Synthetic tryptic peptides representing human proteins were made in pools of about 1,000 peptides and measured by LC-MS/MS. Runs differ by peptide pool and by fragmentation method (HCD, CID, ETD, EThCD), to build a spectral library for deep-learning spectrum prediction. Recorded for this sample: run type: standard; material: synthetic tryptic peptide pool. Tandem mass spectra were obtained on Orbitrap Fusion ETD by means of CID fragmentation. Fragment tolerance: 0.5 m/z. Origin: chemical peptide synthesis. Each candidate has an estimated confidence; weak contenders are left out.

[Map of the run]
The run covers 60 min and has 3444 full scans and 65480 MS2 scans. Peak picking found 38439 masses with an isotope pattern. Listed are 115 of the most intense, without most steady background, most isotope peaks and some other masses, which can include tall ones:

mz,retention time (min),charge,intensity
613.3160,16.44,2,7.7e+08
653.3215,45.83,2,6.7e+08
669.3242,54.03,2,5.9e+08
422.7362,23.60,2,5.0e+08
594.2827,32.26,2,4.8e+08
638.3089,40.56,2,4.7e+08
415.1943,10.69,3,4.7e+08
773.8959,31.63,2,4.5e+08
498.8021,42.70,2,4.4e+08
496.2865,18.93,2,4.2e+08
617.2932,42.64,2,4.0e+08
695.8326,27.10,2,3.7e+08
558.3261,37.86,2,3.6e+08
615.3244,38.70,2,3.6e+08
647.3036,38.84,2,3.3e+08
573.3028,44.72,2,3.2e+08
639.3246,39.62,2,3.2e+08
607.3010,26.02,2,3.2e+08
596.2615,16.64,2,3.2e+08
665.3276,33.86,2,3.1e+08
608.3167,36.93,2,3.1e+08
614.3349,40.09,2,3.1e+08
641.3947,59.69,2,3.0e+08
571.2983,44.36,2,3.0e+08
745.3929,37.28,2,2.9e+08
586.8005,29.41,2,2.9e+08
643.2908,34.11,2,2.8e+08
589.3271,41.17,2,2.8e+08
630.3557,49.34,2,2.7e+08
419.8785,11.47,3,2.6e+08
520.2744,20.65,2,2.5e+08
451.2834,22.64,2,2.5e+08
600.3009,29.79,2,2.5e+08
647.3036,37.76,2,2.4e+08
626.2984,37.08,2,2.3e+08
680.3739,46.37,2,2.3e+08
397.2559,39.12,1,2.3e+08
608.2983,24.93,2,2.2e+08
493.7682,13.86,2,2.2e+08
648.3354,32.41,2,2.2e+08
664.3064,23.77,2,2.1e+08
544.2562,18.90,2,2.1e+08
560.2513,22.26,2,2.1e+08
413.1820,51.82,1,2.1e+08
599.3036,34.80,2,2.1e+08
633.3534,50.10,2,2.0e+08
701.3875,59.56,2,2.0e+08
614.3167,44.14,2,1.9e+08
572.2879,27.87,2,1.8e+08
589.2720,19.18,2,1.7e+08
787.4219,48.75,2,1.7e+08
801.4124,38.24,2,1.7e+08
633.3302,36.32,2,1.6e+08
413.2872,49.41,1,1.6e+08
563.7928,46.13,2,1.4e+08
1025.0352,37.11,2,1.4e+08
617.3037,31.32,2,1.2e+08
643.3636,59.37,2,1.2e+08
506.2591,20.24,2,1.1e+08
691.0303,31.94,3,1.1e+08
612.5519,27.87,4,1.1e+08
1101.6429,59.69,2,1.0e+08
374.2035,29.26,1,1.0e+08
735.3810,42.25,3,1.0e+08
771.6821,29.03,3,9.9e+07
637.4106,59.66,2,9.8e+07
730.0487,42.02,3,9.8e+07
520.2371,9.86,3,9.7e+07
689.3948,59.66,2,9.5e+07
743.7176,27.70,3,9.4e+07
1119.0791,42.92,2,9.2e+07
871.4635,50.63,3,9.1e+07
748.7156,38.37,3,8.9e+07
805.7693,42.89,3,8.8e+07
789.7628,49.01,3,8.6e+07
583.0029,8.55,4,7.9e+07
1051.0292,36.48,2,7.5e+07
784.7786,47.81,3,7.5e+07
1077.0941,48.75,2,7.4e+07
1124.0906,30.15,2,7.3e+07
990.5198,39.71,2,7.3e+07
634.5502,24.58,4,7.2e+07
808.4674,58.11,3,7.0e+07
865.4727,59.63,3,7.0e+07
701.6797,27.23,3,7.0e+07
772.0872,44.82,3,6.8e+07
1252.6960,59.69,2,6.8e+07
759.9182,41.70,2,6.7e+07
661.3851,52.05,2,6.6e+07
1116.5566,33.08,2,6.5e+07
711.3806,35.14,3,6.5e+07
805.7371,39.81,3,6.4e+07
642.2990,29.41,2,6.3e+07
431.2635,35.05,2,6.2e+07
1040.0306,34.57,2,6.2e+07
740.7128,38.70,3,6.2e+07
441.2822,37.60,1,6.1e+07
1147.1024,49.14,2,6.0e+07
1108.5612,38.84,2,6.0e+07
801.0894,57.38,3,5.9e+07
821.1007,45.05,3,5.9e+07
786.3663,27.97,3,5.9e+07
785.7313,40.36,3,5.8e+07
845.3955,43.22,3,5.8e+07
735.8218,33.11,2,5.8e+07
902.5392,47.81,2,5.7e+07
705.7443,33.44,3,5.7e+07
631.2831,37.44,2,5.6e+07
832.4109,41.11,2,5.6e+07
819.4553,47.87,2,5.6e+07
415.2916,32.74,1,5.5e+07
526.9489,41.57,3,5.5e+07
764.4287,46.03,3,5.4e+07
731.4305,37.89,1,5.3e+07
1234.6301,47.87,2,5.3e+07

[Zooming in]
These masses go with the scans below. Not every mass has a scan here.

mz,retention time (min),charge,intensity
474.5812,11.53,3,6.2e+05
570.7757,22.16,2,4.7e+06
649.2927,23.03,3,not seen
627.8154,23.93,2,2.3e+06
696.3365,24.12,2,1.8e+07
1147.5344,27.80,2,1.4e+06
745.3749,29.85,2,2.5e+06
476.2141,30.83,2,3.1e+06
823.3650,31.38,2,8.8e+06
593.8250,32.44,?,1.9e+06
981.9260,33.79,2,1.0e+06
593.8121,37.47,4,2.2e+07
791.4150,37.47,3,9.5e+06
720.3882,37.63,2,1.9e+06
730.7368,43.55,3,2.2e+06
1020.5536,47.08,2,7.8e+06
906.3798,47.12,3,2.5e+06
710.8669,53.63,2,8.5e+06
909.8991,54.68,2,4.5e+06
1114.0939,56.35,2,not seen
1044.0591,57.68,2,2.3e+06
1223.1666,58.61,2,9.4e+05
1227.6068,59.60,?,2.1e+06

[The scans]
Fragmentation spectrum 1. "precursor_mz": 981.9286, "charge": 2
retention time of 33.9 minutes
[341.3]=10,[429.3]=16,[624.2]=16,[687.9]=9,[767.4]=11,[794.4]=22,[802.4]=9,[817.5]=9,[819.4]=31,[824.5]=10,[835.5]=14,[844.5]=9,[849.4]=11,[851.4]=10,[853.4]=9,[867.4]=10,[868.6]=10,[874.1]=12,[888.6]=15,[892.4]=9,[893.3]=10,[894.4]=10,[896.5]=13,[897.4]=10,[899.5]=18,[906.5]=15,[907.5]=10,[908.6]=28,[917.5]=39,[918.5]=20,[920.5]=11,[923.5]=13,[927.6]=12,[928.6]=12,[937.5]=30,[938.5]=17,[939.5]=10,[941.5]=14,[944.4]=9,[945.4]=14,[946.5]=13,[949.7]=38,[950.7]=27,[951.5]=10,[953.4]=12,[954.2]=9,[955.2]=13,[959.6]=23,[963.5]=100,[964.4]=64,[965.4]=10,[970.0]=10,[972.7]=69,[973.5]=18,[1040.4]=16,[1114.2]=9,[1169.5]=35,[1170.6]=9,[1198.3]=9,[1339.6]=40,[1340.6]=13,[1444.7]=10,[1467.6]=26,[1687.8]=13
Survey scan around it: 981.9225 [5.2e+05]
Call: NDSEYRQFEGLQGYQE
Confidence: almost certain, 99%
Runners-up: none
Peaks accounted for:
624.2  y5
794.4  y7 +GL
923.5  y8 +E
867.4  y14^2+
893.3  b7
1040.4  b8 +F
1169.5  b9 +E
1339.6  b11 +GL
1467.6  b12 +Q
1687.8  b14 +GY
844.5  b14^2+
908.6  b15^2+ +Q
972.7  precursor-H2O^2+
1170.6  b9 iso1
1340.6  b11 iso1

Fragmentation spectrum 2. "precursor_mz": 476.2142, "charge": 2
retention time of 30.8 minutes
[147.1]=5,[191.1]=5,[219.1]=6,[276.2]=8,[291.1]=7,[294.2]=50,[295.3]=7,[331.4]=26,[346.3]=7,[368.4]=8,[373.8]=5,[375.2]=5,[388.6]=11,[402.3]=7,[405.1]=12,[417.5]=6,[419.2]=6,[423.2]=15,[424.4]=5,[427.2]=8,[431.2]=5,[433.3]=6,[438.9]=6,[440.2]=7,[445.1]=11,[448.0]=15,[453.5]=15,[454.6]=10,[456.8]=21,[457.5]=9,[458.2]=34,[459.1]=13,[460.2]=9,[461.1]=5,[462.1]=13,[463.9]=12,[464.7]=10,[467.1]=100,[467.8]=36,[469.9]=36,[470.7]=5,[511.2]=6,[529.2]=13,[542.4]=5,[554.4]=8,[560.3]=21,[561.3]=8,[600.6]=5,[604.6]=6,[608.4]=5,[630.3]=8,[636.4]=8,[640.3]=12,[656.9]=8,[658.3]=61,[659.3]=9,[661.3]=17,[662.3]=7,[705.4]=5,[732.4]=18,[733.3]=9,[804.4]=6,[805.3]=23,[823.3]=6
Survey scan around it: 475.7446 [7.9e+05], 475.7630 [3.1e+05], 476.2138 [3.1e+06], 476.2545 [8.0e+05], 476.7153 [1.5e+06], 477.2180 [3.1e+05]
Call: none found

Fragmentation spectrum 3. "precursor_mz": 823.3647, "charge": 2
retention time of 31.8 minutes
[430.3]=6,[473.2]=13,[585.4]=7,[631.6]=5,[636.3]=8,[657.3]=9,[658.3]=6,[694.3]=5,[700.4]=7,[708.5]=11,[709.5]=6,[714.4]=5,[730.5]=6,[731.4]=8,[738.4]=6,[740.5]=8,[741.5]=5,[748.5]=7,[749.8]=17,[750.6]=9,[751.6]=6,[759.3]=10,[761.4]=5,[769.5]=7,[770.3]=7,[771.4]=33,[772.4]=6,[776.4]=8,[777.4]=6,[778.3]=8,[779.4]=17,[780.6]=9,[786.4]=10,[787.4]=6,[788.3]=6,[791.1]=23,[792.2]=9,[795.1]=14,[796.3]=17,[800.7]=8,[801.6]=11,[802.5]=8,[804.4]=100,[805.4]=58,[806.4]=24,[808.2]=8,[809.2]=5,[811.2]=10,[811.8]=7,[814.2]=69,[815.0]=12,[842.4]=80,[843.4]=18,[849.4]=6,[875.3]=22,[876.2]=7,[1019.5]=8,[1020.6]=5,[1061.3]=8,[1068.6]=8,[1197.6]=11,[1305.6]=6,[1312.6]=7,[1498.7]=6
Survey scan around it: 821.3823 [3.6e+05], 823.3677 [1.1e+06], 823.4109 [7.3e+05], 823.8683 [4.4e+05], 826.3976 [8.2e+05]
Call: KVIDEWAPEEDGEE
Confidence: almost certain, 99%
Runners-up: none
Peaks accounted for:
804.4  y7
875.3  y8 +A
1061.3  y9 +W
1305.6  y11 +DE
585.4  b5
771.4  b6 +W
842.4  b7 +A
1068.6  b9 +PE
1197.6  b10 +E
1312.6  b11 +D
1498.7  b13 +GE
749.8  b13^2+
814.2  precursor-H2O^2+
772.4  b6 iso1
805.4  y7 iso1
843.4  b7 iso1
876.2  y8 iso1

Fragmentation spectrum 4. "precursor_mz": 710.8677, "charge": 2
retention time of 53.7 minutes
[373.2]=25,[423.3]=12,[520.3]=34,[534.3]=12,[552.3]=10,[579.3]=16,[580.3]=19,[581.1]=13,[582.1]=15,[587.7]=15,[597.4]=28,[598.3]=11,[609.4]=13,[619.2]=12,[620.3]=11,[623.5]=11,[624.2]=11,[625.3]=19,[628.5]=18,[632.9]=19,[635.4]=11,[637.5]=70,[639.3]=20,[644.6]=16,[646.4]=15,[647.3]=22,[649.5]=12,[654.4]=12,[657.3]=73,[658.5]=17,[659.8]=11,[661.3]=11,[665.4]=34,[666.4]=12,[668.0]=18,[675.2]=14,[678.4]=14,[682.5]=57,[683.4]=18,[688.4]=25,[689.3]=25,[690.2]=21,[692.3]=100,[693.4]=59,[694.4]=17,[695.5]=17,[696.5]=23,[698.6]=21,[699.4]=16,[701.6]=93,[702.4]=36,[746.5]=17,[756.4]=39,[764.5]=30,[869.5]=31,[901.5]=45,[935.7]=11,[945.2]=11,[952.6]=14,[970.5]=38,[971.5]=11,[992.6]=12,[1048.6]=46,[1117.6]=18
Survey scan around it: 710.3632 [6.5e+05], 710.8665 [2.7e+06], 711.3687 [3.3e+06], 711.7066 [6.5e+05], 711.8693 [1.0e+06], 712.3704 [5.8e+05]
Call: VGFFTLVHFPQE
Confidence: almost certain, 99%
Runners-up: none
Peaks accounted for:
373.2  y3 +PQE
520.3  y4 +F
657.3  y5 +H
756.4  y6 +V
869.5  y7 +L
970.5  y8 +T
1117.6  y9 +F
632.9  y10^2+ +F
552.3  b5
665.4  b6 +L
764.5  b7 +V
901.5  b8 +H
1048.6  b9 +F
639.3  y5-H2O
534.3  b5-H2O
647.3  b6-H2O
746.5  b7-H2O
423.3  a4
637.5  b11^2+ or a6
701.6  precursor-H2O^2+
658.5  y5 iso1
666.4  b6 iso1
971.5  y8 iso1

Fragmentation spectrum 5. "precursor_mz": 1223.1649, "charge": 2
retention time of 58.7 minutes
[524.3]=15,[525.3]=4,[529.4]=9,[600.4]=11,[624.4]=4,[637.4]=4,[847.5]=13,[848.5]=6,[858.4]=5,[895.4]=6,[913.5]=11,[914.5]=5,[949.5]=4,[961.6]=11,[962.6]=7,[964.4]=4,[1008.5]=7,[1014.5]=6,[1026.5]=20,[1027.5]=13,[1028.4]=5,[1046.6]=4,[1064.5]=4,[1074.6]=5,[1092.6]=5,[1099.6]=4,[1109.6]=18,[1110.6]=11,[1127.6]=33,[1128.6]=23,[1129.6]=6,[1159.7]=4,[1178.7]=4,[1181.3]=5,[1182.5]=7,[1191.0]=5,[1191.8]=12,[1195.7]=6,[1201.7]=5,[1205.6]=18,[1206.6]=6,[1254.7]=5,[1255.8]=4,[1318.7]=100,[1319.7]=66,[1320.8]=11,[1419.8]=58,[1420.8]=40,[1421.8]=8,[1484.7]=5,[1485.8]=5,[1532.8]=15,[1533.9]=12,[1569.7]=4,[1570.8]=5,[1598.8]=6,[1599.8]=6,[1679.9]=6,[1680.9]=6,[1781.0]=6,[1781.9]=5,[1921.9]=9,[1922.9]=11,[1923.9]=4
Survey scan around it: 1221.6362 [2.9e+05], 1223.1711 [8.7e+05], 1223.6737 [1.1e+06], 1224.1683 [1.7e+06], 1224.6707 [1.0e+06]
Call: AVAIFYTM[+15.9949]ITPM[+15.9949]LNPLIYTLK
Confidence: almost certain, 99%
Runners-up: none
Peaks accounted for:
524.3  y4
637.4  y5 +I
847.5  y7 +PL
961.6  y8 +N
1074.6  y9 +L
1318.7  y11 +PM[+15.9949]
1419.8  y12 +T
1532.8  y13 +I
1679.9  y14 +M[+15.9949]
913.5  b8
1026.5  b9 +I
1127.6  b10 +T
1484.7  b13 +PM[+15.9949]L
1598.8  b14 +N
1921.9  b17 +PLI
1178.7  y20-H2O^2+
895.4  b8-H2O
1008.5  b9-H2O
1109.6  b10-H2O
1099.6  a10
1570.8  a14
525.3  y4 iso1
848.5  y7 iso1
914.5  b8 iso1
962.6  y8 iso1
1027.5  b9 iso1
1110.6  b10-H2O iso1
1128.6  b10 iso1
1319.7  y11 iso1
1420.8  y12 iso1
1485.8  b13 iso1
1533.9  y13 iso1
1599.8  b14 iso1
1680.9  y14 iso1
1922.9  b17 iso1

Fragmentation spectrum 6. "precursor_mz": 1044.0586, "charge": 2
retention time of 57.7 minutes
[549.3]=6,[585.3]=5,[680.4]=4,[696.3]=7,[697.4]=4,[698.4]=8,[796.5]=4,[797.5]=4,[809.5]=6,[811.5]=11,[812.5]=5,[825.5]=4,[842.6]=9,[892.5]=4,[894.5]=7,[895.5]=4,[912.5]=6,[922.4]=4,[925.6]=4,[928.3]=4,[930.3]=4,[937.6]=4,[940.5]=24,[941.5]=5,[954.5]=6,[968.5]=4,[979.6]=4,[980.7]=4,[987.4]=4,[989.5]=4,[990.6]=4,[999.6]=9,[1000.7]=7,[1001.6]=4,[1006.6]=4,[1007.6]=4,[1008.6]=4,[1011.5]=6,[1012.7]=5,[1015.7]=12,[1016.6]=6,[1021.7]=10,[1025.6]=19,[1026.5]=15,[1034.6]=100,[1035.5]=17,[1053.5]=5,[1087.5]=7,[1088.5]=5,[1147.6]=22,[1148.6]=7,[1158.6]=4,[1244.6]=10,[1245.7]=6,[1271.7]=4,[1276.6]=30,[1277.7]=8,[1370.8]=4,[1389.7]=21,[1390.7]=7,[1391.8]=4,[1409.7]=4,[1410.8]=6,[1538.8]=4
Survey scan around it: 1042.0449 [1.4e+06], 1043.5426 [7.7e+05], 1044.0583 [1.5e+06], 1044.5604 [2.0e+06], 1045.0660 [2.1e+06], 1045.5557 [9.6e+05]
Call: LVEQDIIEIPQLFC[+57.0215]LEK
Confidence: almost certain, 99%
Runners-up: none
Peaks accounted for:
549.3  y4
696.3  y5 +F
809.5  y6 +L
937.6  y7 +Q
1034.6  y8 +P
1147.6  y9 +I
1276.6  y10 +E
1389.7  y11 +I
585.3  b5
698.4  b6 +I
811.5  b7 +I
940.5  b8 +E
1053.5  b9 +I
1538.8  b13
680.4  b6-H2O
922.4  b8-H2O
912.5  a8
1025.6  a9
697.4  y5 iso1
812.5  b7 iso1
941.5  b8 iso1
1035.5  y8 iso1
1148.6  y9 iso1
1277.7  y10 iso1
1390.7  y11 iso1

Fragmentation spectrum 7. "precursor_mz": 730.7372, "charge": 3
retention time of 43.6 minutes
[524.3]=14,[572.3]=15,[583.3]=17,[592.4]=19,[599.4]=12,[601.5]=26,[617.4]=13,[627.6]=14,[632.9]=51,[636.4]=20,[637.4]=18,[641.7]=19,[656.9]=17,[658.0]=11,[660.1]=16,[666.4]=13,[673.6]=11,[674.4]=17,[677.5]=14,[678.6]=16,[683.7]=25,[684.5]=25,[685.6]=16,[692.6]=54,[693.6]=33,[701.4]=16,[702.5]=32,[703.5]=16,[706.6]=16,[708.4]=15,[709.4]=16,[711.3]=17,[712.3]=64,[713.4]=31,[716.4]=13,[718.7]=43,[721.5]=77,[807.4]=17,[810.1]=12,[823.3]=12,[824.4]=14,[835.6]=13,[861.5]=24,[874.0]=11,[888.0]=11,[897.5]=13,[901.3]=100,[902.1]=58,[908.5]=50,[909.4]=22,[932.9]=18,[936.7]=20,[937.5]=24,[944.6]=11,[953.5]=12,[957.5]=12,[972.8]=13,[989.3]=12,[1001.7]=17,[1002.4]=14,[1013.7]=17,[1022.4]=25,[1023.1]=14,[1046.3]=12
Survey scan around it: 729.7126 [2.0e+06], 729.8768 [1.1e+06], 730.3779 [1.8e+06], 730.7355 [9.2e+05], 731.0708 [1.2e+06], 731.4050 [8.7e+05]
Call: AAAALRFPVQGTVTFEDVAVK
Confidence: almost certain, 99%
Runners-up: none
Peaks accounted for:
807.4  y7
908.5  y8 +T
953.5  y17^2+
989.3  y18^2+ +A
701.4  b7
692.6  b14^2+
937.5  b18^2+
632.9  b13-H2O^2+
583.3  y11^2+ or b12-H2O^2+
888.0  b17^2+ or y16-H2O^2+
897.5  b9 or y16^2+
909.4  y8 iso1

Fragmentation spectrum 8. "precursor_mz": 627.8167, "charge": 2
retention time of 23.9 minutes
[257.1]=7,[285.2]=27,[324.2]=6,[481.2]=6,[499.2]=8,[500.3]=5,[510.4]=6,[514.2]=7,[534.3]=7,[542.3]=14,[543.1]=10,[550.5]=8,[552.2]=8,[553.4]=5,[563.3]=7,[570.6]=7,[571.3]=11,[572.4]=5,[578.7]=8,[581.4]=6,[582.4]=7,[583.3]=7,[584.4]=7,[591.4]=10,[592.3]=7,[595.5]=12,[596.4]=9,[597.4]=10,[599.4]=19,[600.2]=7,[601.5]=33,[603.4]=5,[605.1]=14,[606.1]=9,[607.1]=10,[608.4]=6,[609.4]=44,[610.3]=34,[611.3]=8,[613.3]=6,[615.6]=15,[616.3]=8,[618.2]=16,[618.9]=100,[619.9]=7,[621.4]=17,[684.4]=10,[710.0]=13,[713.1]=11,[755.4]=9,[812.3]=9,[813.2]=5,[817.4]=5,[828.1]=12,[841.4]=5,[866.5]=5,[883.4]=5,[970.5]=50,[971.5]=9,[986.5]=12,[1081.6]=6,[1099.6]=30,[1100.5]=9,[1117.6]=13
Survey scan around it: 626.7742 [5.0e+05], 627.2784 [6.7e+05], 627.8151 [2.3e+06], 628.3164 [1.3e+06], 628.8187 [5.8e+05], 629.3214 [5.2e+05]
Call: HFSQASSLQLH
Confidence: almost certain, 99%
Runners-up: none
Peaks accounted for:
510.4  y4
597.4  y5 +S
684.4  y6 +S
755.4  y7 +A
883.4  y8 +Q
970.5  y9 +S
1117.6  y10 +F
285.2  b2 +HF
500.3  b4 +SQ
571.3  b5 +A
986.5  b9
1099.6  b10 +L
866.5  y8-NH3
841.4  b8-NH3
1081.6  b10-H2O
257.1  a2
550.5  b10^2+ or y10-H2O^2+
618.9  precursor-H2O^2+
572.4  b5 iso1
971.5  y9 iso1

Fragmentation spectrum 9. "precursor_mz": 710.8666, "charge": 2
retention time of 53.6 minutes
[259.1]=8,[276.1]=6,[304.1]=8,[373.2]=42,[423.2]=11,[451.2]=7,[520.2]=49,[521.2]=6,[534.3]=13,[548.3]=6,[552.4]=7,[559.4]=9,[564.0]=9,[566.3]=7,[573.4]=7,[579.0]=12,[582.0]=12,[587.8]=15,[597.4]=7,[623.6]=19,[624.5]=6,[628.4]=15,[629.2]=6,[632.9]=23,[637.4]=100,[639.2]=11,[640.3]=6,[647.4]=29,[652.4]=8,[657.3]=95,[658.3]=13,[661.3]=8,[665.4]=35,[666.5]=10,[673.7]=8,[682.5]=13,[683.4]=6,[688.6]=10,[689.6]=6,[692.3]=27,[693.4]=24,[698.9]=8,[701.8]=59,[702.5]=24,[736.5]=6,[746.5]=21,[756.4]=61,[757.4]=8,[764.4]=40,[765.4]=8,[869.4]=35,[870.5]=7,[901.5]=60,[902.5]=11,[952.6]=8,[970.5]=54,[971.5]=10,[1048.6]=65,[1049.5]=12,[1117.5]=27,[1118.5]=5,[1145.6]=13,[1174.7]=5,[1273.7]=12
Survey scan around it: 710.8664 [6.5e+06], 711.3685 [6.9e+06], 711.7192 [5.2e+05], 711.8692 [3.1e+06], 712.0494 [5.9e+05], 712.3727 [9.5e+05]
The same precursor as scan 4 and at about the same time. Shared peaks include that scan's y3, y4, y5, y6, y7, y8, y9 and y10^2+.
Call: VGFFTLVHFPQE
Confidence: almost certain, 99%
Runners-up: none
Peaks accounted for:
373.2  y3 +PQE
520.2  y4 +F
657.3  y5 +H
756.4  y6 +V
869.4  y7 +L
970.5  y8 +T
1117.5  y9 +F
559.4  y9^2+
632.9  y10^2+ +F
661.3  y11^2+ +G
304.1  b3 +VGF
451.2  b4 +F
552.4  b5 +T
665.4  b6 +L
764.4  b7 +V
901.5  b8 +H
1048.6  b9 +F
1145.6  b10 +P
573.4  b10^2+
1273.7  b11 +Q
637.4  b11^2+
259.1  y2-NH3
639.2  y5-H2O
952.6  y8-H2O
652.4  y11-H2O^2+
534.3  b5-H2O
647.4  b6-H2O
746.5  b7-H2O
423.2  a4
736.5  a7
701.8  precursor-H2O^2+
521.2  y4 iso1
658.3  y5 iso1
666.5  b6 iso1
757.4  y6 iso1
765.4  b7 iso1
870.5  y7 iso1
902.5  b8 iso1
971.5  y8 iso1
1049.5  b9 iso1
1118.5  y9 iso1

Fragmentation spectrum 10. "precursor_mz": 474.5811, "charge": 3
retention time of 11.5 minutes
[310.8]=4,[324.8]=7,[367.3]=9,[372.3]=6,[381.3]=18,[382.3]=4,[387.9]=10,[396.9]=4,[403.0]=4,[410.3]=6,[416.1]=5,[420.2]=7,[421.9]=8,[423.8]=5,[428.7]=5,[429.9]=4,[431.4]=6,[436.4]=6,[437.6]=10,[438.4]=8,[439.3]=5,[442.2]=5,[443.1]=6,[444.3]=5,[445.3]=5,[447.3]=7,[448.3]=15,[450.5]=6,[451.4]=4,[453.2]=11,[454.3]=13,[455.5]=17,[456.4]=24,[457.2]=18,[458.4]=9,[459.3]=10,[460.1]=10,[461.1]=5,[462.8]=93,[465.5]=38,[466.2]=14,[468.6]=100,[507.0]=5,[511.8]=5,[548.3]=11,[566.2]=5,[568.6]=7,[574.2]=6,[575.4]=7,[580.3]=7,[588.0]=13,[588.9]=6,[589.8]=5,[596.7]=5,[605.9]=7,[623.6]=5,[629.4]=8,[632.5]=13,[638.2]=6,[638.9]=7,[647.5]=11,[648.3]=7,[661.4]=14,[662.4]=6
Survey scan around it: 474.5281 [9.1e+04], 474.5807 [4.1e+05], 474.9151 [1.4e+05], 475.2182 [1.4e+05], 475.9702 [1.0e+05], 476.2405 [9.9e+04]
Call: GTNHTHLLYHTK
Confidence: almost certain, 99%
Runners-up: none
Peaks accounted for:
548.3  y4
661.4  y5 +L
387.9  y6^2+ +L
456.4  y7^2+ +H
632.5  y10^2+ +NHT
410.3  b4
381.3  b7^2+ +THL
437.6  b8^2+ +L
588.0  b10^2+ +YH
367.3  y3-H2O
629.4  b11-H2O^2+
468.6  precursor-H2O^3+
662.4  y5 iso1

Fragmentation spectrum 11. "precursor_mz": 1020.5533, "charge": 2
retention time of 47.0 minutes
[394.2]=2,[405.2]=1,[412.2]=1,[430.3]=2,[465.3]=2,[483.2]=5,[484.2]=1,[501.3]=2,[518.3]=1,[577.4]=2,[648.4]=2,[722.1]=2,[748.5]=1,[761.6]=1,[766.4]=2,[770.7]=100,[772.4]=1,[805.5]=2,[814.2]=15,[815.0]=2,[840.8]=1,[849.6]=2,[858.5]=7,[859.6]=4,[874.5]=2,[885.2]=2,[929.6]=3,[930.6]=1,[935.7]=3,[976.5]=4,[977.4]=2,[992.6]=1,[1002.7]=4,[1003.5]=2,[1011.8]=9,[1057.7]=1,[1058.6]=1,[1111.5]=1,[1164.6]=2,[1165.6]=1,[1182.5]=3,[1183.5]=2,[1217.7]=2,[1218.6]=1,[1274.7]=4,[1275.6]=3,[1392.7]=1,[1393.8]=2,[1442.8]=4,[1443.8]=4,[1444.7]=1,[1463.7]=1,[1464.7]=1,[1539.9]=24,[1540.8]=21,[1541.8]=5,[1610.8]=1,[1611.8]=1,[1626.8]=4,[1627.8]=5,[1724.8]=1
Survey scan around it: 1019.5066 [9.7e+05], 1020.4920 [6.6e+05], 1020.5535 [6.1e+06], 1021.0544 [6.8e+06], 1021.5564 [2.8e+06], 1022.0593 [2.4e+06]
Call: VATAASPPAGC[+57.0215]QAPIAFLGLK
Confidence: almost certain, 99%
Runners-up: none
Peaks accounted for:
430.3  y4
577.4  y5 +F
648.4  y6 +A
858.5  y8 +PI
929.6  y9 +A
1217.7  y11 +C[+57.0215]Q
1274.7  y12 +G
1442.8  y14 +PA
1539.9  y15 +P
770.7  y15^2+
1626.8  y16 +S
814.2  y16^2+
849.6  y17^2+ +A
885.2  y18^2+ +A
935.7  y19^2+ +T
1111.5  b12
1182.5  b13 +A
1392.7  b15 +PI
1463.7  b16 +A
1610.8  b17 +F
483.2  b6-H2O
1011.8  precursor-H2O^2+
484.2  b6-H2O iso1
859.6  y8 iso1
930.6  y9 iso1
1183.5  b13 iso1
1218.6  y11 iso1
1275.6  y12 iso1
1443.8  y14 iso1
1464.7  b16 iso1
1540.8  y15 iso1
1611.8  b17 iso1
1627.8  y16 iso1

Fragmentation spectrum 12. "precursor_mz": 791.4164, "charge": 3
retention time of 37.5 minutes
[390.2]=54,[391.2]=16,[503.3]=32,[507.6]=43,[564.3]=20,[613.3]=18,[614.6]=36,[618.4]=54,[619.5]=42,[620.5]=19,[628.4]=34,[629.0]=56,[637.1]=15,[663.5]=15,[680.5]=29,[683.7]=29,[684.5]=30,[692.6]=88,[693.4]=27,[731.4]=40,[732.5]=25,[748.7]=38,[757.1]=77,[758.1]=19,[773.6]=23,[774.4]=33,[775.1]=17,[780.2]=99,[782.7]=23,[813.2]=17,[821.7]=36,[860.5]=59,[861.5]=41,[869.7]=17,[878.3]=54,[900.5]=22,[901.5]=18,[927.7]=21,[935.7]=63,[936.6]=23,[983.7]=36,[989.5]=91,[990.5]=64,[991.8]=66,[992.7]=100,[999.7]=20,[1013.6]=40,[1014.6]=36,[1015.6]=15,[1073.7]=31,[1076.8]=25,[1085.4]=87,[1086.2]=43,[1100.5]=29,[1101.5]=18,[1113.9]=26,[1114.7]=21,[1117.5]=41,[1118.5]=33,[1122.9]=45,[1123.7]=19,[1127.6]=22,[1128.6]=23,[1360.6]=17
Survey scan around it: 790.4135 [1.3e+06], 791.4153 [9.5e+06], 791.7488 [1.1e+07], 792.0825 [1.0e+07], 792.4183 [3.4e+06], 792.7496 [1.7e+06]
Call: KVFTHSSLLNQQEEIDIWGK
Confidence: almost certain, 99%
Runners-up: none
Peaks accounted for:
390.2  y3 +WGK
503.3  y4 +I
618.4  y5 +D
731.4  y6 +I
860.5  y7 +E
989.5  y8 +E
1117.5  y9 +Q
680.5  y11^2+ +NQ
999.7  y17^2+
1122.9  y19^2+ +VF
613.3  b5
900.5  b8 +SSL
1013.6  b9 +L
507.6  b9^2+
1127.6  b10 +N
564.3  b10^2+
628.4  b11^2+ +Q
692.6  b12^2+ +Q
757.1  b13^2+ +E
821.7  b14^2+ +E
878.3  b15^2+ +I
935.7  b16^2+ +D
1085.4  b18^2+ +IW
1100.5  y9-NH3
1113.9  b19^2+ or y19-H2O^2+
391.2  y3 iso1
861.5  y7 iso1
990.5  y8 iso1
1101.5  y9-NH3 iso1
1118.5  y9 iso1

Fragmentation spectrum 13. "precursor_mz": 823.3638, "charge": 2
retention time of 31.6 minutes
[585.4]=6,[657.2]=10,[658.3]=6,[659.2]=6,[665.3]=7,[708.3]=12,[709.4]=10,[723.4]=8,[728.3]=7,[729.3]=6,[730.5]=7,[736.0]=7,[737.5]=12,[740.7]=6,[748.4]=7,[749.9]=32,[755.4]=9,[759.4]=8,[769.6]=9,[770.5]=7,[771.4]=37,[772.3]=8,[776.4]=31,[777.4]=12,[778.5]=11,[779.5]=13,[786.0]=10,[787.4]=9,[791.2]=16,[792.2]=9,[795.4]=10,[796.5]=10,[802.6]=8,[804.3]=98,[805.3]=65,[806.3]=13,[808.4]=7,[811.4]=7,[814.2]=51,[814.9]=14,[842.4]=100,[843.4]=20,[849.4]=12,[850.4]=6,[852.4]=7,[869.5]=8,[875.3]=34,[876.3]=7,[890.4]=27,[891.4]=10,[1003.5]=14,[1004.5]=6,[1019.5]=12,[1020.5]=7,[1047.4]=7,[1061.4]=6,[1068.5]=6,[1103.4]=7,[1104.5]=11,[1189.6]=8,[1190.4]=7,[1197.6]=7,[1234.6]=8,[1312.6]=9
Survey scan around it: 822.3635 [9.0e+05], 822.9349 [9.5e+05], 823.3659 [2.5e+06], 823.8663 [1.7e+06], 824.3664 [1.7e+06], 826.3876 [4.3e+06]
The same precursor as scan 3 and at about the same time. The peaks in common include scan 3's b7, b9, b10, b11, b13^2+, y7, y8 and y9.
Call: KVIDEWAPEEDGEE
Confidence: almost certain, 99%
Runners-up: none
Peaks accounted for:
804.3  y7
875.3  y8 +A
1061.4  y9 +W
585.4  b5
771.4  b6 +W
842.4  b7 +A
1068.5  b9 +PE
1197.6  b10 +E
1312.6  b11 +D
749.9  b13^2+ +GE
814.2  precursor-H2O^2+
772.3  b6 iso1
805.3  y7 iso1
843.4  b7 iso1
876.3  y8 iso1

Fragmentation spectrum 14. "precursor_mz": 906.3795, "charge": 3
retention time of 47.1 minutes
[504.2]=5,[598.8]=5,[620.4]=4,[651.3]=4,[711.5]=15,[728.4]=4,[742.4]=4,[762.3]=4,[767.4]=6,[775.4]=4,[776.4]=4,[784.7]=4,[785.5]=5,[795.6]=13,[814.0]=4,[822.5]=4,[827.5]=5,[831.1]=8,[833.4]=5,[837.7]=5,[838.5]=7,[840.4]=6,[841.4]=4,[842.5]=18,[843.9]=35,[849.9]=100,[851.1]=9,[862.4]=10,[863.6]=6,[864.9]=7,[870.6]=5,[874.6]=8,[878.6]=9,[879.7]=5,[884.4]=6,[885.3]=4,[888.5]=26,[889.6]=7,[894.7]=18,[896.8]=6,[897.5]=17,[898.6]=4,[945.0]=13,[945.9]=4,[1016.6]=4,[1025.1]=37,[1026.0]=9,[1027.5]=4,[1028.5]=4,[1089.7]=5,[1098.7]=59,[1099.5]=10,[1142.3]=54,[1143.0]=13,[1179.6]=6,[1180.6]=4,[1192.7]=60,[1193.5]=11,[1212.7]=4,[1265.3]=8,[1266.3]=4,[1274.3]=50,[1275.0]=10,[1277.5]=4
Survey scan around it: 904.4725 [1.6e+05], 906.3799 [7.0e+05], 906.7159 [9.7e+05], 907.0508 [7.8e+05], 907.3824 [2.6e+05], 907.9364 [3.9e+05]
Call: AVYTSFC[+57.0215]C[+57.0215]C[+57.0215]FPQSWFDTHEFK
Confidence: almost certain, 99%
Runners-up: none
Peaks accounted for:
776.4  y6
711.5  y11^2+
864.9  y13^2+ +C[+57.0215]F
945.0  y14^2+ +C[+57.0215]
1025.1  y15^2+ +C[+57.0215]
1098.7  y16^2+ +F
1142.3  y17^2+ +S
1192.7  y18^2+ +T
795.6  y18^3+
1274.3  y19^2+ +Y
849.9  y19^3+
1212.7  b19^2+
504.2  b5-H2O
651.3  b6-H2O

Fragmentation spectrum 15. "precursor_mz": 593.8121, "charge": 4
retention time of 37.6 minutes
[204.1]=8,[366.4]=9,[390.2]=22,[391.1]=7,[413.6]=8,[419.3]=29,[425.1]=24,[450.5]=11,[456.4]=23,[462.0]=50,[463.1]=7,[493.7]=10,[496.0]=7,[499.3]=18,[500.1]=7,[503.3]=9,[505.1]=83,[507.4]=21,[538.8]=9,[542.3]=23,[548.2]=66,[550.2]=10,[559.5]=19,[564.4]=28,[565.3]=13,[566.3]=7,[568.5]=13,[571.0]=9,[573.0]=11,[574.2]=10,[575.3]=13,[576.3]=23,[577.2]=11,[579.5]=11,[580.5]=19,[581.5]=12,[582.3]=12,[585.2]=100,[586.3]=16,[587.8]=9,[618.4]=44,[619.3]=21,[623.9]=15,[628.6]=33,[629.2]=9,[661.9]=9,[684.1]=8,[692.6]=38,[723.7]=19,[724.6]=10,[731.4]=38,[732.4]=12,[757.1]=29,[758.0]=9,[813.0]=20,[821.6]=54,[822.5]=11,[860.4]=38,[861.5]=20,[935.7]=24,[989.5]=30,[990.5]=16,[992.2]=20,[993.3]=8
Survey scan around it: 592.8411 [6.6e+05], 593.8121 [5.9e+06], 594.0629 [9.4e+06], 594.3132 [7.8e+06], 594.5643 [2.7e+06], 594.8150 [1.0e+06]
The same neutral mass as scan 12, at another charge and at about the same time. Shared peaks include scan 12's b14^2+, b16^2+, y3, y4, y5, y6, y7 and y8.
Call: KVFTHSSLLNQQEEIDIWGK
Confidence: almost certain, 99%
Runners-up: none
Peaks accounted for:
204.1  y2 +GK
390.2  y3 +W
503.3  y4 +I
618.4  y5 +D
731.4  y6 +I
366.4  y6^2+
860.4  y7 +E
989.5  y8 +E
559.5  y9^2+ +Q
507.4  b9^2+
564.4  b10^2+ +N
628.6  b11^2+ +Q
692.6  b12^2+ +Q
462.0  b12^3+
757.1  b13^2+ +E
505.1  b13^3+
821.6  b14^2+ +E
548.2  b14^3+
935.7  b16^2+ +ID
992.2  b17^2+ +I
391.1  y3 iso1
619.3  y5 iso1
732.4  y6 iso1
861.5  y7 iso1
990.5  y8 iso1

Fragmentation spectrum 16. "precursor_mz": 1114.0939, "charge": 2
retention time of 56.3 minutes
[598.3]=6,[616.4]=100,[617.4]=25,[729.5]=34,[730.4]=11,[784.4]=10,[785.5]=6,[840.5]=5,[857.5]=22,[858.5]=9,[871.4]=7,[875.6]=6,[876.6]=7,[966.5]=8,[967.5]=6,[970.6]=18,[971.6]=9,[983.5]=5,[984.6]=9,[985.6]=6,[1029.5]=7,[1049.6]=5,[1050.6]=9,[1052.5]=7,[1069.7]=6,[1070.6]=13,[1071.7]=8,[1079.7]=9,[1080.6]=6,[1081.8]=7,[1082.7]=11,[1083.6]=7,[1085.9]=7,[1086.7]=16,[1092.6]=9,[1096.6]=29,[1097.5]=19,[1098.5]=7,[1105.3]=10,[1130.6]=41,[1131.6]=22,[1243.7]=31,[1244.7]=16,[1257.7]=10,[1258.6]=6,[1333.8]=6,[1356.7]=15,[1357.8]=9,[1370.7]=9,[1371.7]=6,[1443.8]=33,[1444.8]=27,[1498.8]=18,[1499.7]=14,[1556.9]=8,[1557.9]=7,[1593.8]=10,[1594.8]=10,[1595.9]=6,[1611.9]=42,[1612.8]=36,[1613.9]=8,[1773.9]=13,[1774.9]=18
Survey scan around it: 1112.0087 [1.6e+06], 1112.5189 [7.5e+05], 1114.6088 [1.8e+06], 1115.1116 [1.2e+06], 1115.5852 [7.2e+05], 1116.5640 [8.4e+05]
Call: PTAALGC[+57.0215]ISLLC[+57.0215]LQLPGSLSR
Confidence: highly likely, 90%
Runners-up: none
Peaks accounted for:
616.4  y6
729.5  y7 +L
857.5  y8 +Q
970.6  y9 +L
1130.6  y10 +C[+57.0215]
1243.7  y11 +L
1356.7  y12 +L
1443.8  y13 +S
1556.9  y14 +I
1773.9  y16 +GC[+57.0215]
784.4  b8
871.4  b9 +S
984.6  b10 +L
1257.7  b12 +LC[+57.0215]
1370.7  b13 +L
1498.8  b14 +Q
1611.9  b15 +L
598.3  y6-H2O
840.5  y8-NH3
966.5  b10-H2O
1079.7  b11-H2O
1593.8  b15-H2O
1069.7  a11
1105.3  precursor-H2O^2+
617.4  y6 iso1
730.4  y7 iso1
785.5  b8 iso1
858.5  y8 iso1
967.5  b10-H2O iso1
971.6  y9 iso1
985.6  b10 iso1
1080.6  b11-H2O iso1
1131.6  y10 iso1
1244.7  y11 iso1
1258.6  b12 iso1
1357.8  y12 iso1
1371.7  b13 iso1
1444.8  y13 iso1
1499.7  b14 iso1
1557.9  y14 iso1
1612.8  b15 iso1
1774.9  y16 iso1

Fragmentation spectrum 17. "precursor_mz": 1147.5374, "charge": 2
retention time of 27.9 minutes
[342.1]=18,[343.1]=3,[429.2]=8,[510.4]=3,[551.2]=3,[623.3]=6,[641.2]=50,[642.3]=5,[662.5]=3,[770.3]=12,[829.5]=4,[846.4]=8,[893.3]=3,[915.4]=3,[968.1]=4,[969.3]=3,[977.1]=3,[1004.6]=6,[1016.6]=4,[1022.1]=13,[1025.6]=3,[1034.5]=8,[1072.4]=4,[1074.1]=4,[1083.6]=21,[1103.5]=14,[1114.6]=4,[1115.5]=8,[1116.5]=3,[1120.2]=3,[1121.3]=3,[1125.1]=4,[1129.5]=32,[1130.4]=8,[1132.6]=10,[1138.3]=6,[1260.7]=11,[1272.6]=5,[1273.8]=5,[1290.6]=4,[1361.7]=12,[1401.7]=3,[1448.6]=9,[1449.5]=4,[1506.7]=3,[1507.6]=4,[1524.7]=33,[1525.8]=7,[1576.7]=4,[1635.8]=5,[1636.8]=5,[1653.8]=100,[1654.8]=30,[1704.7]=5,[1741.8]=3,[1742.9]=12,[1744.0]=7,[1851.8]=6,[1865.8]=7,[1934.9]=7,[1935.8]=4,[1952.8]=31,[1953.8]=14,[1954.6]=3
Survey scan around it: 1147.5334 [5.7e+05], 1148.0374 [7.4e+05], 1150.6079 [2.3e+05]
Call: KNTVFQQGTQQTYEPDSPPE
Confidence: almost certain, 99%
Runners-up: none
Peaks accounted for:
342.1  y3 +PPE
429.2  y4 +S
641.2  y6 +PD
770.3  y7 +E
1034.5  y9 +TY
1290.6  y11 +QQ
1448.6  y13 +GT
1576.7  y14 +Q
1704.7  y15 +Q
1851.8  y16 +F
846.4  b7
1004.6  b9 +GT
1132.6  b10 +Q
1260.7  b11 +Q
1361.7  b12 +T
1524.7  b13 +Y
1653.8  b14 +E
1865.8  b16 +PD
1952.8  b17 +S
623.3  y6-H2O
915.4  y8-H2O
1272.6  y11-H2O
829.5  b7-NH3
1114.6  b10-H2O
1115.5  b10-NH3
1506.7  b13-H2O
1635.8  b14-H2O
1934.9  b17-H2O
642.3  y6 iso1
1116.5  b10-NH3 iso1
1273.8  y11-H2O iso1
1449.5  y13 iso1
1525.8  b13 iso1
1654.8  b14 iso1
1953.8  b17 iso1

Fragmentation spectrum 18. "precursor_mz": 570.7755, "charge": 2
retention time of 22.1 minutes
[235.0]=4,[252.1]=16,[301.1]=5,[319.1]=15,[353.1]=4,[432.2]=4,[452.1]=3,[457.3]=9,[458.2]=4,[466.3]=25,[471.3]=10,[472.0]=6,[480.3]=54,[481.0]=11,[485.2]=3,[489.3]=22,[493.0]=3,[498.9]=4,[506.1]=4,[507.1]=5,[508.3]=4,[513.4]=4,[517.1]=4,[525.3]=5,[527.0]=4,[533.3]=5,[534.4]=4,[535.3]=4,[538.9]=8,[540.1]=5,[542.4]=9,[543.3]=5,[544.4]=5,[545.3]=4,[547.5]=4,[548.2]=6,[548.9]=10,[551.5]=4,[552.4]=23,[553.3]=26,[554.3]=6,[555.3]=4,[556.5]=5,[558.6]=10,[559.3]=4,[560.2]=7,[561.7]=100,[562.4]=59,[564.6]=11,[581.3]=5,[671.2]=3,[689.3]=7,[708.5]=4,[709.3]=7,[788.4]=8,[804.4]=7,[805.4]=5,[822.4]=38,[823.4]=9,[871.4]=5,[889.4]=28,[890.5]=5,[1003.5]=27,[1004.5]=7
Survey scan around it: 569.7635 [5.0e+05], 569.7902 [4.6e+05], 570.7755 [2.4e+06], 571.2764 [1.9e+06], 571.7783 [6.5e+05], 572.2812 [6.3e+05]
Call: HNTVEQLHY
Confidence: almost certain, 99%
Runners-up: none
Peaks accounted for:
319.1  y2 +HY
432.2  y3 +L
560.2  y4 +Q
689.3  y5 +E
788.4  y6 +V
889.4  y7 +T
1003.5  y8 +N
252.1  b2 +HN
353.1  b3 +T
452.1  b4 +V
581.3  b5 +E
709.3  b6 +Q
822.4  b7 +L
480.3  b8^2+ +H
301.1  y2-H2O
671.2  y5-H2O
871.4  y7-H2O
235.0  b2-NH3
804.4  b7-H2O
553.3  a5
561.7  precursor-H2O^2+
823.4  b7 iso1
890.5  y7 iso1
1004.5  y8 iso1

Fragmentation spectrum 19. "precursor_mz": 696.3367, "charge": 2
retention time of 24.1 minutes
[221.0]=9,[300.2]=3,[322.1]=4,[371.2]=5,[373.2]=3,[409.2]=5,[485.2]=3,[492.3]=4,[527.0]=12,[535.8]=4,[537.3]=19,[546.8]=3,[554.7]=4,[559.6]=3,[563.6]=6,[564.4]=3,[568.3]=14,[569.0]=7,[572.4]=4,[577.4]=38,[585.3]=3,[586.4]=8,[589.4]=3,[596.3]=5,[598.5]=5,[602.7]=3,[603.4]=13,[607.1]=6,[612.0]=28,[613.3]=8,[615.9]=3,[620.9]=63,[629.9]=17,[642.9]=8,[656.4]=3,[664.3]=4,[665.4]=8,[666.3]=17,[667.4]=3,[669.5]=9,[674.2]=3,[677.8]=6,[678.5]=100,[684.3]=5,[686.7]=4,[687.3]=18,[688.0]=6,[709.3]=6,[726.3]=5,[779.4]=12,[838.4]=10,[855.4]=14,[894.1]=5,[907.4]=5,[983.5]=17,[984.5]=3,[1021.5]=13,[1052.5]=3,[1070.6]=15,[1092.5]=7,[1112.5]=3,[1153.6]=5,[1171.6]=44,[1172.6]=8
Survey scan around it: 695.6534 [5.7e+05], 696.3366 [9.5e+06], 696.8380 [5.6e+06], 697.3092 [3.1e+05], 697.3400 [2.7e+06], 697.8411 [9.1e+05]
Call: GEIANQLEKSTSD
Confidence: almost certain, 99%
Runners-up: none
Peaks accounted for:
221.0  y2 +SD
322.1  y3 +T
409.2  y4 +S
537.3  y5 +K
666.3  y6 +E
779.4  y7 +L
907.4  y8 +Q
1021.5  y9 +N
1092.5  y10 +A
546.8  y10^2+
603.4  y11^2+ +I
300.2  b3 +GEI
371.2  b4 +A
485.2  b5 +N
613.3  b6 +Q
726.3  b7 +L
855.4  b8 +E
983.5  b9 +K
1070.6  b10 +S
1171.6  b11 +T
586.4  b11^2+
629.9  b12^2+ +S
596.3  b6-NH3
709.3  b7-NH3
838.4  b8-NH3
1052.5  b10-H2O
1153.6  b11-H2O
577.4  b11-H2O^2+
620.9  b12-H2O^2+
585.3  a6
687.3  precursor-H2O^2+
667.4  y6 iso1
984.5  b9 iso1
1172.6  b11 iso1

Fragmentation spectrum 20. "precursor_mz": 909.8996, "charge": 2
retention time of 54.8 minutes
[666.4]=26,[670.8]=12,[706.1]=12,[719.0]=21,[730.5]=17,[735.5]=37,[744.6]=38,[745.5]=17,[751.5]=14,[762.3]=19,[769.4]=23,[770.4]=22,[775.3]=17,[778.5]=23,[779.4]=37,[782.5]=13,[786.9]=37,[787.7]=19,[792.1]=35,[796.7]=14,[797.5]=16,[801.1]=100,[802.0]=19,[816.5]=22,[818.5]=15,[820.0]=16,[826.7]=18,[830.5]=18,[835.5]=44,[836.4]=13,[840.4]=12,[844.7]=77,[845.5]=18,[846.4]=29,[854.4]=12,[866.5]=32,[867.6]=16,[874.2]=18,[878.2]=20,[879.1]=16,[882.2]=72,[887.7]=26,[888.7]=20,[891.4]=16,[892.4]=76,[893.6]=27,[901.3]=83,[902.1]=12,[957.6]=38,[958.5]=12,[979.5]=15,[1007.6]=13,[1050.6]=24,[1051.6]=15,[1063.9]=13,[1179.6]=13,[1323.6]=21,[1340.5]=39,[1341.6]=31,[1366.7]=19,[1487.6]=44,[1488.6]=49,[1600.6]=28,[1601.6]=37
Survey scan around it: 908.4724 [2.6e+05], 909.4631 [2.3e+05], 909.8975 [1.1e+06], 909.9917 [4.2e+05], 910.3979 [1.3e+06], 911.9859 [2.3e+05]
Call: MDDDYEAYHSLFLSL
Confidence: almost certain, 99%
Runners-up: none
Peaks accounted for:
816.5  y7
979.5  y8 +Y
1050.6  y9 +A
1179.6  y10 +E
786.9  y13^2+ +DDY
769.4  b6
840.4  b7 +A
1340.5  b11
1487.6  b12 +F
1600.6  b13 +L
801.1  b13^2+
844.7  y14^2+ or b14^2+
901.3  precursor-H2O^2+
1051.6  y9 iso1
1341.6  b11 iso1
1488.6  b12 iso1

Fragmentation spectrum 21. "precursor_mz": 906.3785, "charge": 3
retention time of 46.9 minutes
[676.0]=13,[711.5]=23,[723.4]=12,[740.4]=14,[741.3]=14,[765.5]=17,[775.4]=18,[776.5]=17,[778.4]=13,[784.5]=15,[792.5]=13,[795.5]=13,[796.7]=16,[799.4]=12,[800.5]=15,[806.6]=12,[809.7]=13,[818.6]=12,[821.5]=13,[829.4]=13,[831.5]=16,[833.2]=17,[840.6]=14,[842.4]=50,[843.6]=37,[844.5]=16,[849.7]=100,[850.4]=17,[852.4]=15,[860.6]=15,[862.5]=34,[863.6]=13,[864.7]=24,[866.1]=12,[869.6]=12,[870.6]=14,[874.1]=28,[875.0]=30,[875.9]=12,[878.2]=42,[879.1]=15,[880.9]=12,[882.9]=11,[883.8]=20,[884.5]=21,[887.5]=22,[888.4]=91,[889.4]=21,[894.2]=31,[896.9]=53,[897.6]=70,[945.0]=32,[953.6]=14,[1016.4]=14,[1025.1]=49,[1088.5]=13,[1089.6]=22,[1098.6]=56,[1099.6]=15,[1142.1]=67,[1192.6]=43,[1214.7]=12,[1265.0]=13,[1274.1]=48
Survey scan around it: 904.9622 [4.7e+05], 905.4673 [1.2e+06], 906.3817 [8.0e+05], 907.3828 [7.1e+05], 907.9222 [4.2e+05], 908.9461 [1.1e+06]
The same precursor as scan 14 and at about the same time. The peaks in common include that scan's y11^2+, y14^2+, y15^2+, y16^2+, y17^2+, y18^2+, y19^2+ and y19^3+.
Call: AVYTSFC[+57.0215]C[+57.0215]C[+57.0215]FPQSWFDTHEFK
Confidence: almost certain, 99%
Runners-up: none
Peaks accounted for:
711.5  y11^2+
945.0  y14^2+ +C[+57.0215]C[+57.0215]F
1025.1  y15^2+ +C[+57.0215]
1098.6  y16^2+ +F
1142.1  y17^2+ +S
1192.6  y18^2+ +T
1274.1  y19^2+ +Y
849.7  y19^3+
829.4  b7

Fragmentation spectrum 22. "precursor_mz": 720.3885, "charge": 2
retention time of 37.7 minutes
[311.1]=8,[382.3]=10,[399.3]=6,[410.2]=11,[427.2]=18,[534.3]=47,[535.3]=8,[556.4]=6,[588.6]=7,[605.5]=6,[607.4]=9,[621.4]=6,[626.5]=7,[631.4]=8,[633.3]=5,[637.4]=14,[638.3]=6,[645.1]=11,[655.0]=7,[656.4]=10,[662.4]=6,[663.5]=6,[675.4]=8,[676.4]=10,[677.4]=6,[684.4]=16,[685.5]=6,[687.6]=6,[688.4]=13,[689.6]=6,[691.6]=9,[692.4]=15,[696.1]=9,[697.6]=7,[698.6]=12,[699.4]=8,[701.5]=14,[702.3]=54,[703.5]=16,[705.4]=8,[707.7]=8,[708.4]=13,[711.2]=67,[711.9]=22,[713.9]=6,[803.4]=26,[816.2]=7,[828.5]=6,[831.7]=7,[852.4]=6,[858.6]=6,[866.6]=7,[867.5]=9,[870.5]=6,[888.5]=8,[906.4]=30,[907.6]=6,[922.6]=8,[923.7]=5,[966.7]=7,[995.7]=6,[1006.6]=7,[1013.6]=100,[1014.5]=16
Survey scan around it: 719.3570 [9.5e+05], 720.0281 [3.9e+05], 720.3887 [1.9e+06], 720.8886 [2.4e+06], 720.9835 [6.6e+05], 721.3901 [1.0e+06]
Call: QGAAVPLPGDPPHAL
Confidence: highly likely, 90%
Runners-up: none
Peaks accounted for:
534.3  y5
803.4  y8 +PGD
1013.6  y10 +PL
656.4  y14^2+
427.2  b5
637.4  b7 +PL
906.4  b10 +PGD
631.4  y6-H2O
311.1  b4-NH3
410.2  b5-NH3
888.5  b10-H2O
399.3  a5
711.2  precursor-H2O^2+
535.3  y5 iso1
638.3  b7 iso1
907.6  b10 iso1
1014.5  y10 iso1

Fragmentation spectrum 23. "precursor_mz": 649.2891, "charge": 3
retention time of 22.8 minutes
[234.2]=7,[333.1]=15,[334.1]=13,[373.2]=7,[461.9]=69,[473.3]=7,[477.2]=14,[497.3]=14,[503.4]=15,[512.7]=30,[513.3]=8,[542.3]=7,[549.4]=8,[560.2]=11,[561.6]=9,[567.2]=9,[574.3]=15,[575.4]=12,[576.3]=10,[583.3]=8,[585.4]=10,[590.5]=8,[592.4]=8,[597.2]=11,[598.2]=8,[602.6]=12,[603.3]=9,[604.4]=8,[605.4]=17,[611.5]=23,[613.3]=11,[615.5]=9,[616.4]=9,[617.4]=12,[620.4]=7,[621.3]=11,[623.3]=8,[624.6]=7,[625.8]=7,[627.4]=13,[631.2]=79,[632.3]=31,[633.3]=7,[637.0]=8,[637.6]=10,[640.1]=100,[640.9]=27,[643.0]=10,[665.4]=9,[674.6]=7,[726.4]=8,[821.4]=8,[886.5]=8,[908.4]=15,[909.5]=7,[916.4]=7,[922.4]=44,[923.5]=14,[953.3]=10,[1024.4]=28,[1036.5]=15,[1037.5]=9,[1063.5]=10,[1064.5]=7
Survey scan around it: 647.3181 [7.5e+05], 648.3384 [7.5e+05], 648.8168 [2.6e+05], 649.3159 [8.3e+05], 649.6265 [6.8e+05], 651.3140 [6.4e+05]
Call: VHQDASEGEAPVQM[+15.9949]EFR
Confidence: highly likely, 90%
Runners-up: none
Peaks accounted for:
726.4  y5
922.4  y7 +PV
461.9  y7^2+
497.3  y8^2+ +A
590.5  y10^2+ +GE
953.3  b9
477.2  b9^2+
1024.4  b10 +A
512.7  b10^2+
886.5  b16^2+
620.4  b6-H2O
621.3  b6-NH3
561.6  b11^2+ or y9^2+
923.5  y7 iso1

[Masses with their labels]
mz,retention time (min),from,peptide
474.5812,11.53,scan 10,GTNHTHLLYHTK
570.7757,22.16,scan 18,HNTVEQLHY
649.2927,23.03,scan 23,VHQDASEGEAPVQM[+15.9949]EFR
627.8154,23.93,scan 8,HFSQASSLQLH
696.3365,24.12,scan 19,GEIANQLEKSTSD
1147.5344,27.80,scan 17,KNTVFQQGTQQTYEPDSPPE
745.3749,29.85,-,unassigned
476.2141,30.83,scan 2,unassigned
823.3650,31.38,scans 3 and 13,KVIDEWAPEEDGEE
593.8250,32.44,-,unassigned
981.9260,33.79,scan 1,NDSEYRQFEGLQGYQE
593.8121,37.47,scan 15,KVFTHSSLLNQQEEIDIWGK
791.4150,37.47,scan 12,KVFTHSSLLNQQEEIDIWGK
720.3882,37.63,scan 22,QGAAVPLPGDPPHAL
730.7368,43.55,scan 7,AAAALRFPVQGTVTFEDVAVK
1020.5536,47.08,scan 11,VATAASPPAGC[+57.0215]QAPIAFLGLK
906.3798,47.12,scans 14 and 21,AVYTSFC[+57.0215]C[+57.0215]C[+57.0215]FPQSWFDTHEFK
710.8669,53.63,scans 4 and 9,VGFFTLVHFPQE
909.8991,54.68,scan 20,MDDDYEAYHSLFLSL
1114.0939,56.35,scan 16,PTAALGC[+57.0215]ISLLC[+57.0215]LQLPGSLSR
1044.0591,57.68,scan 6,LVEQDIIEIPQLFC[+57.0215]LEK
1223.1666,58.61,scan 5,AVAIFYTM[+15.9949]ITPM[+15.9949]LNPLIYTLK
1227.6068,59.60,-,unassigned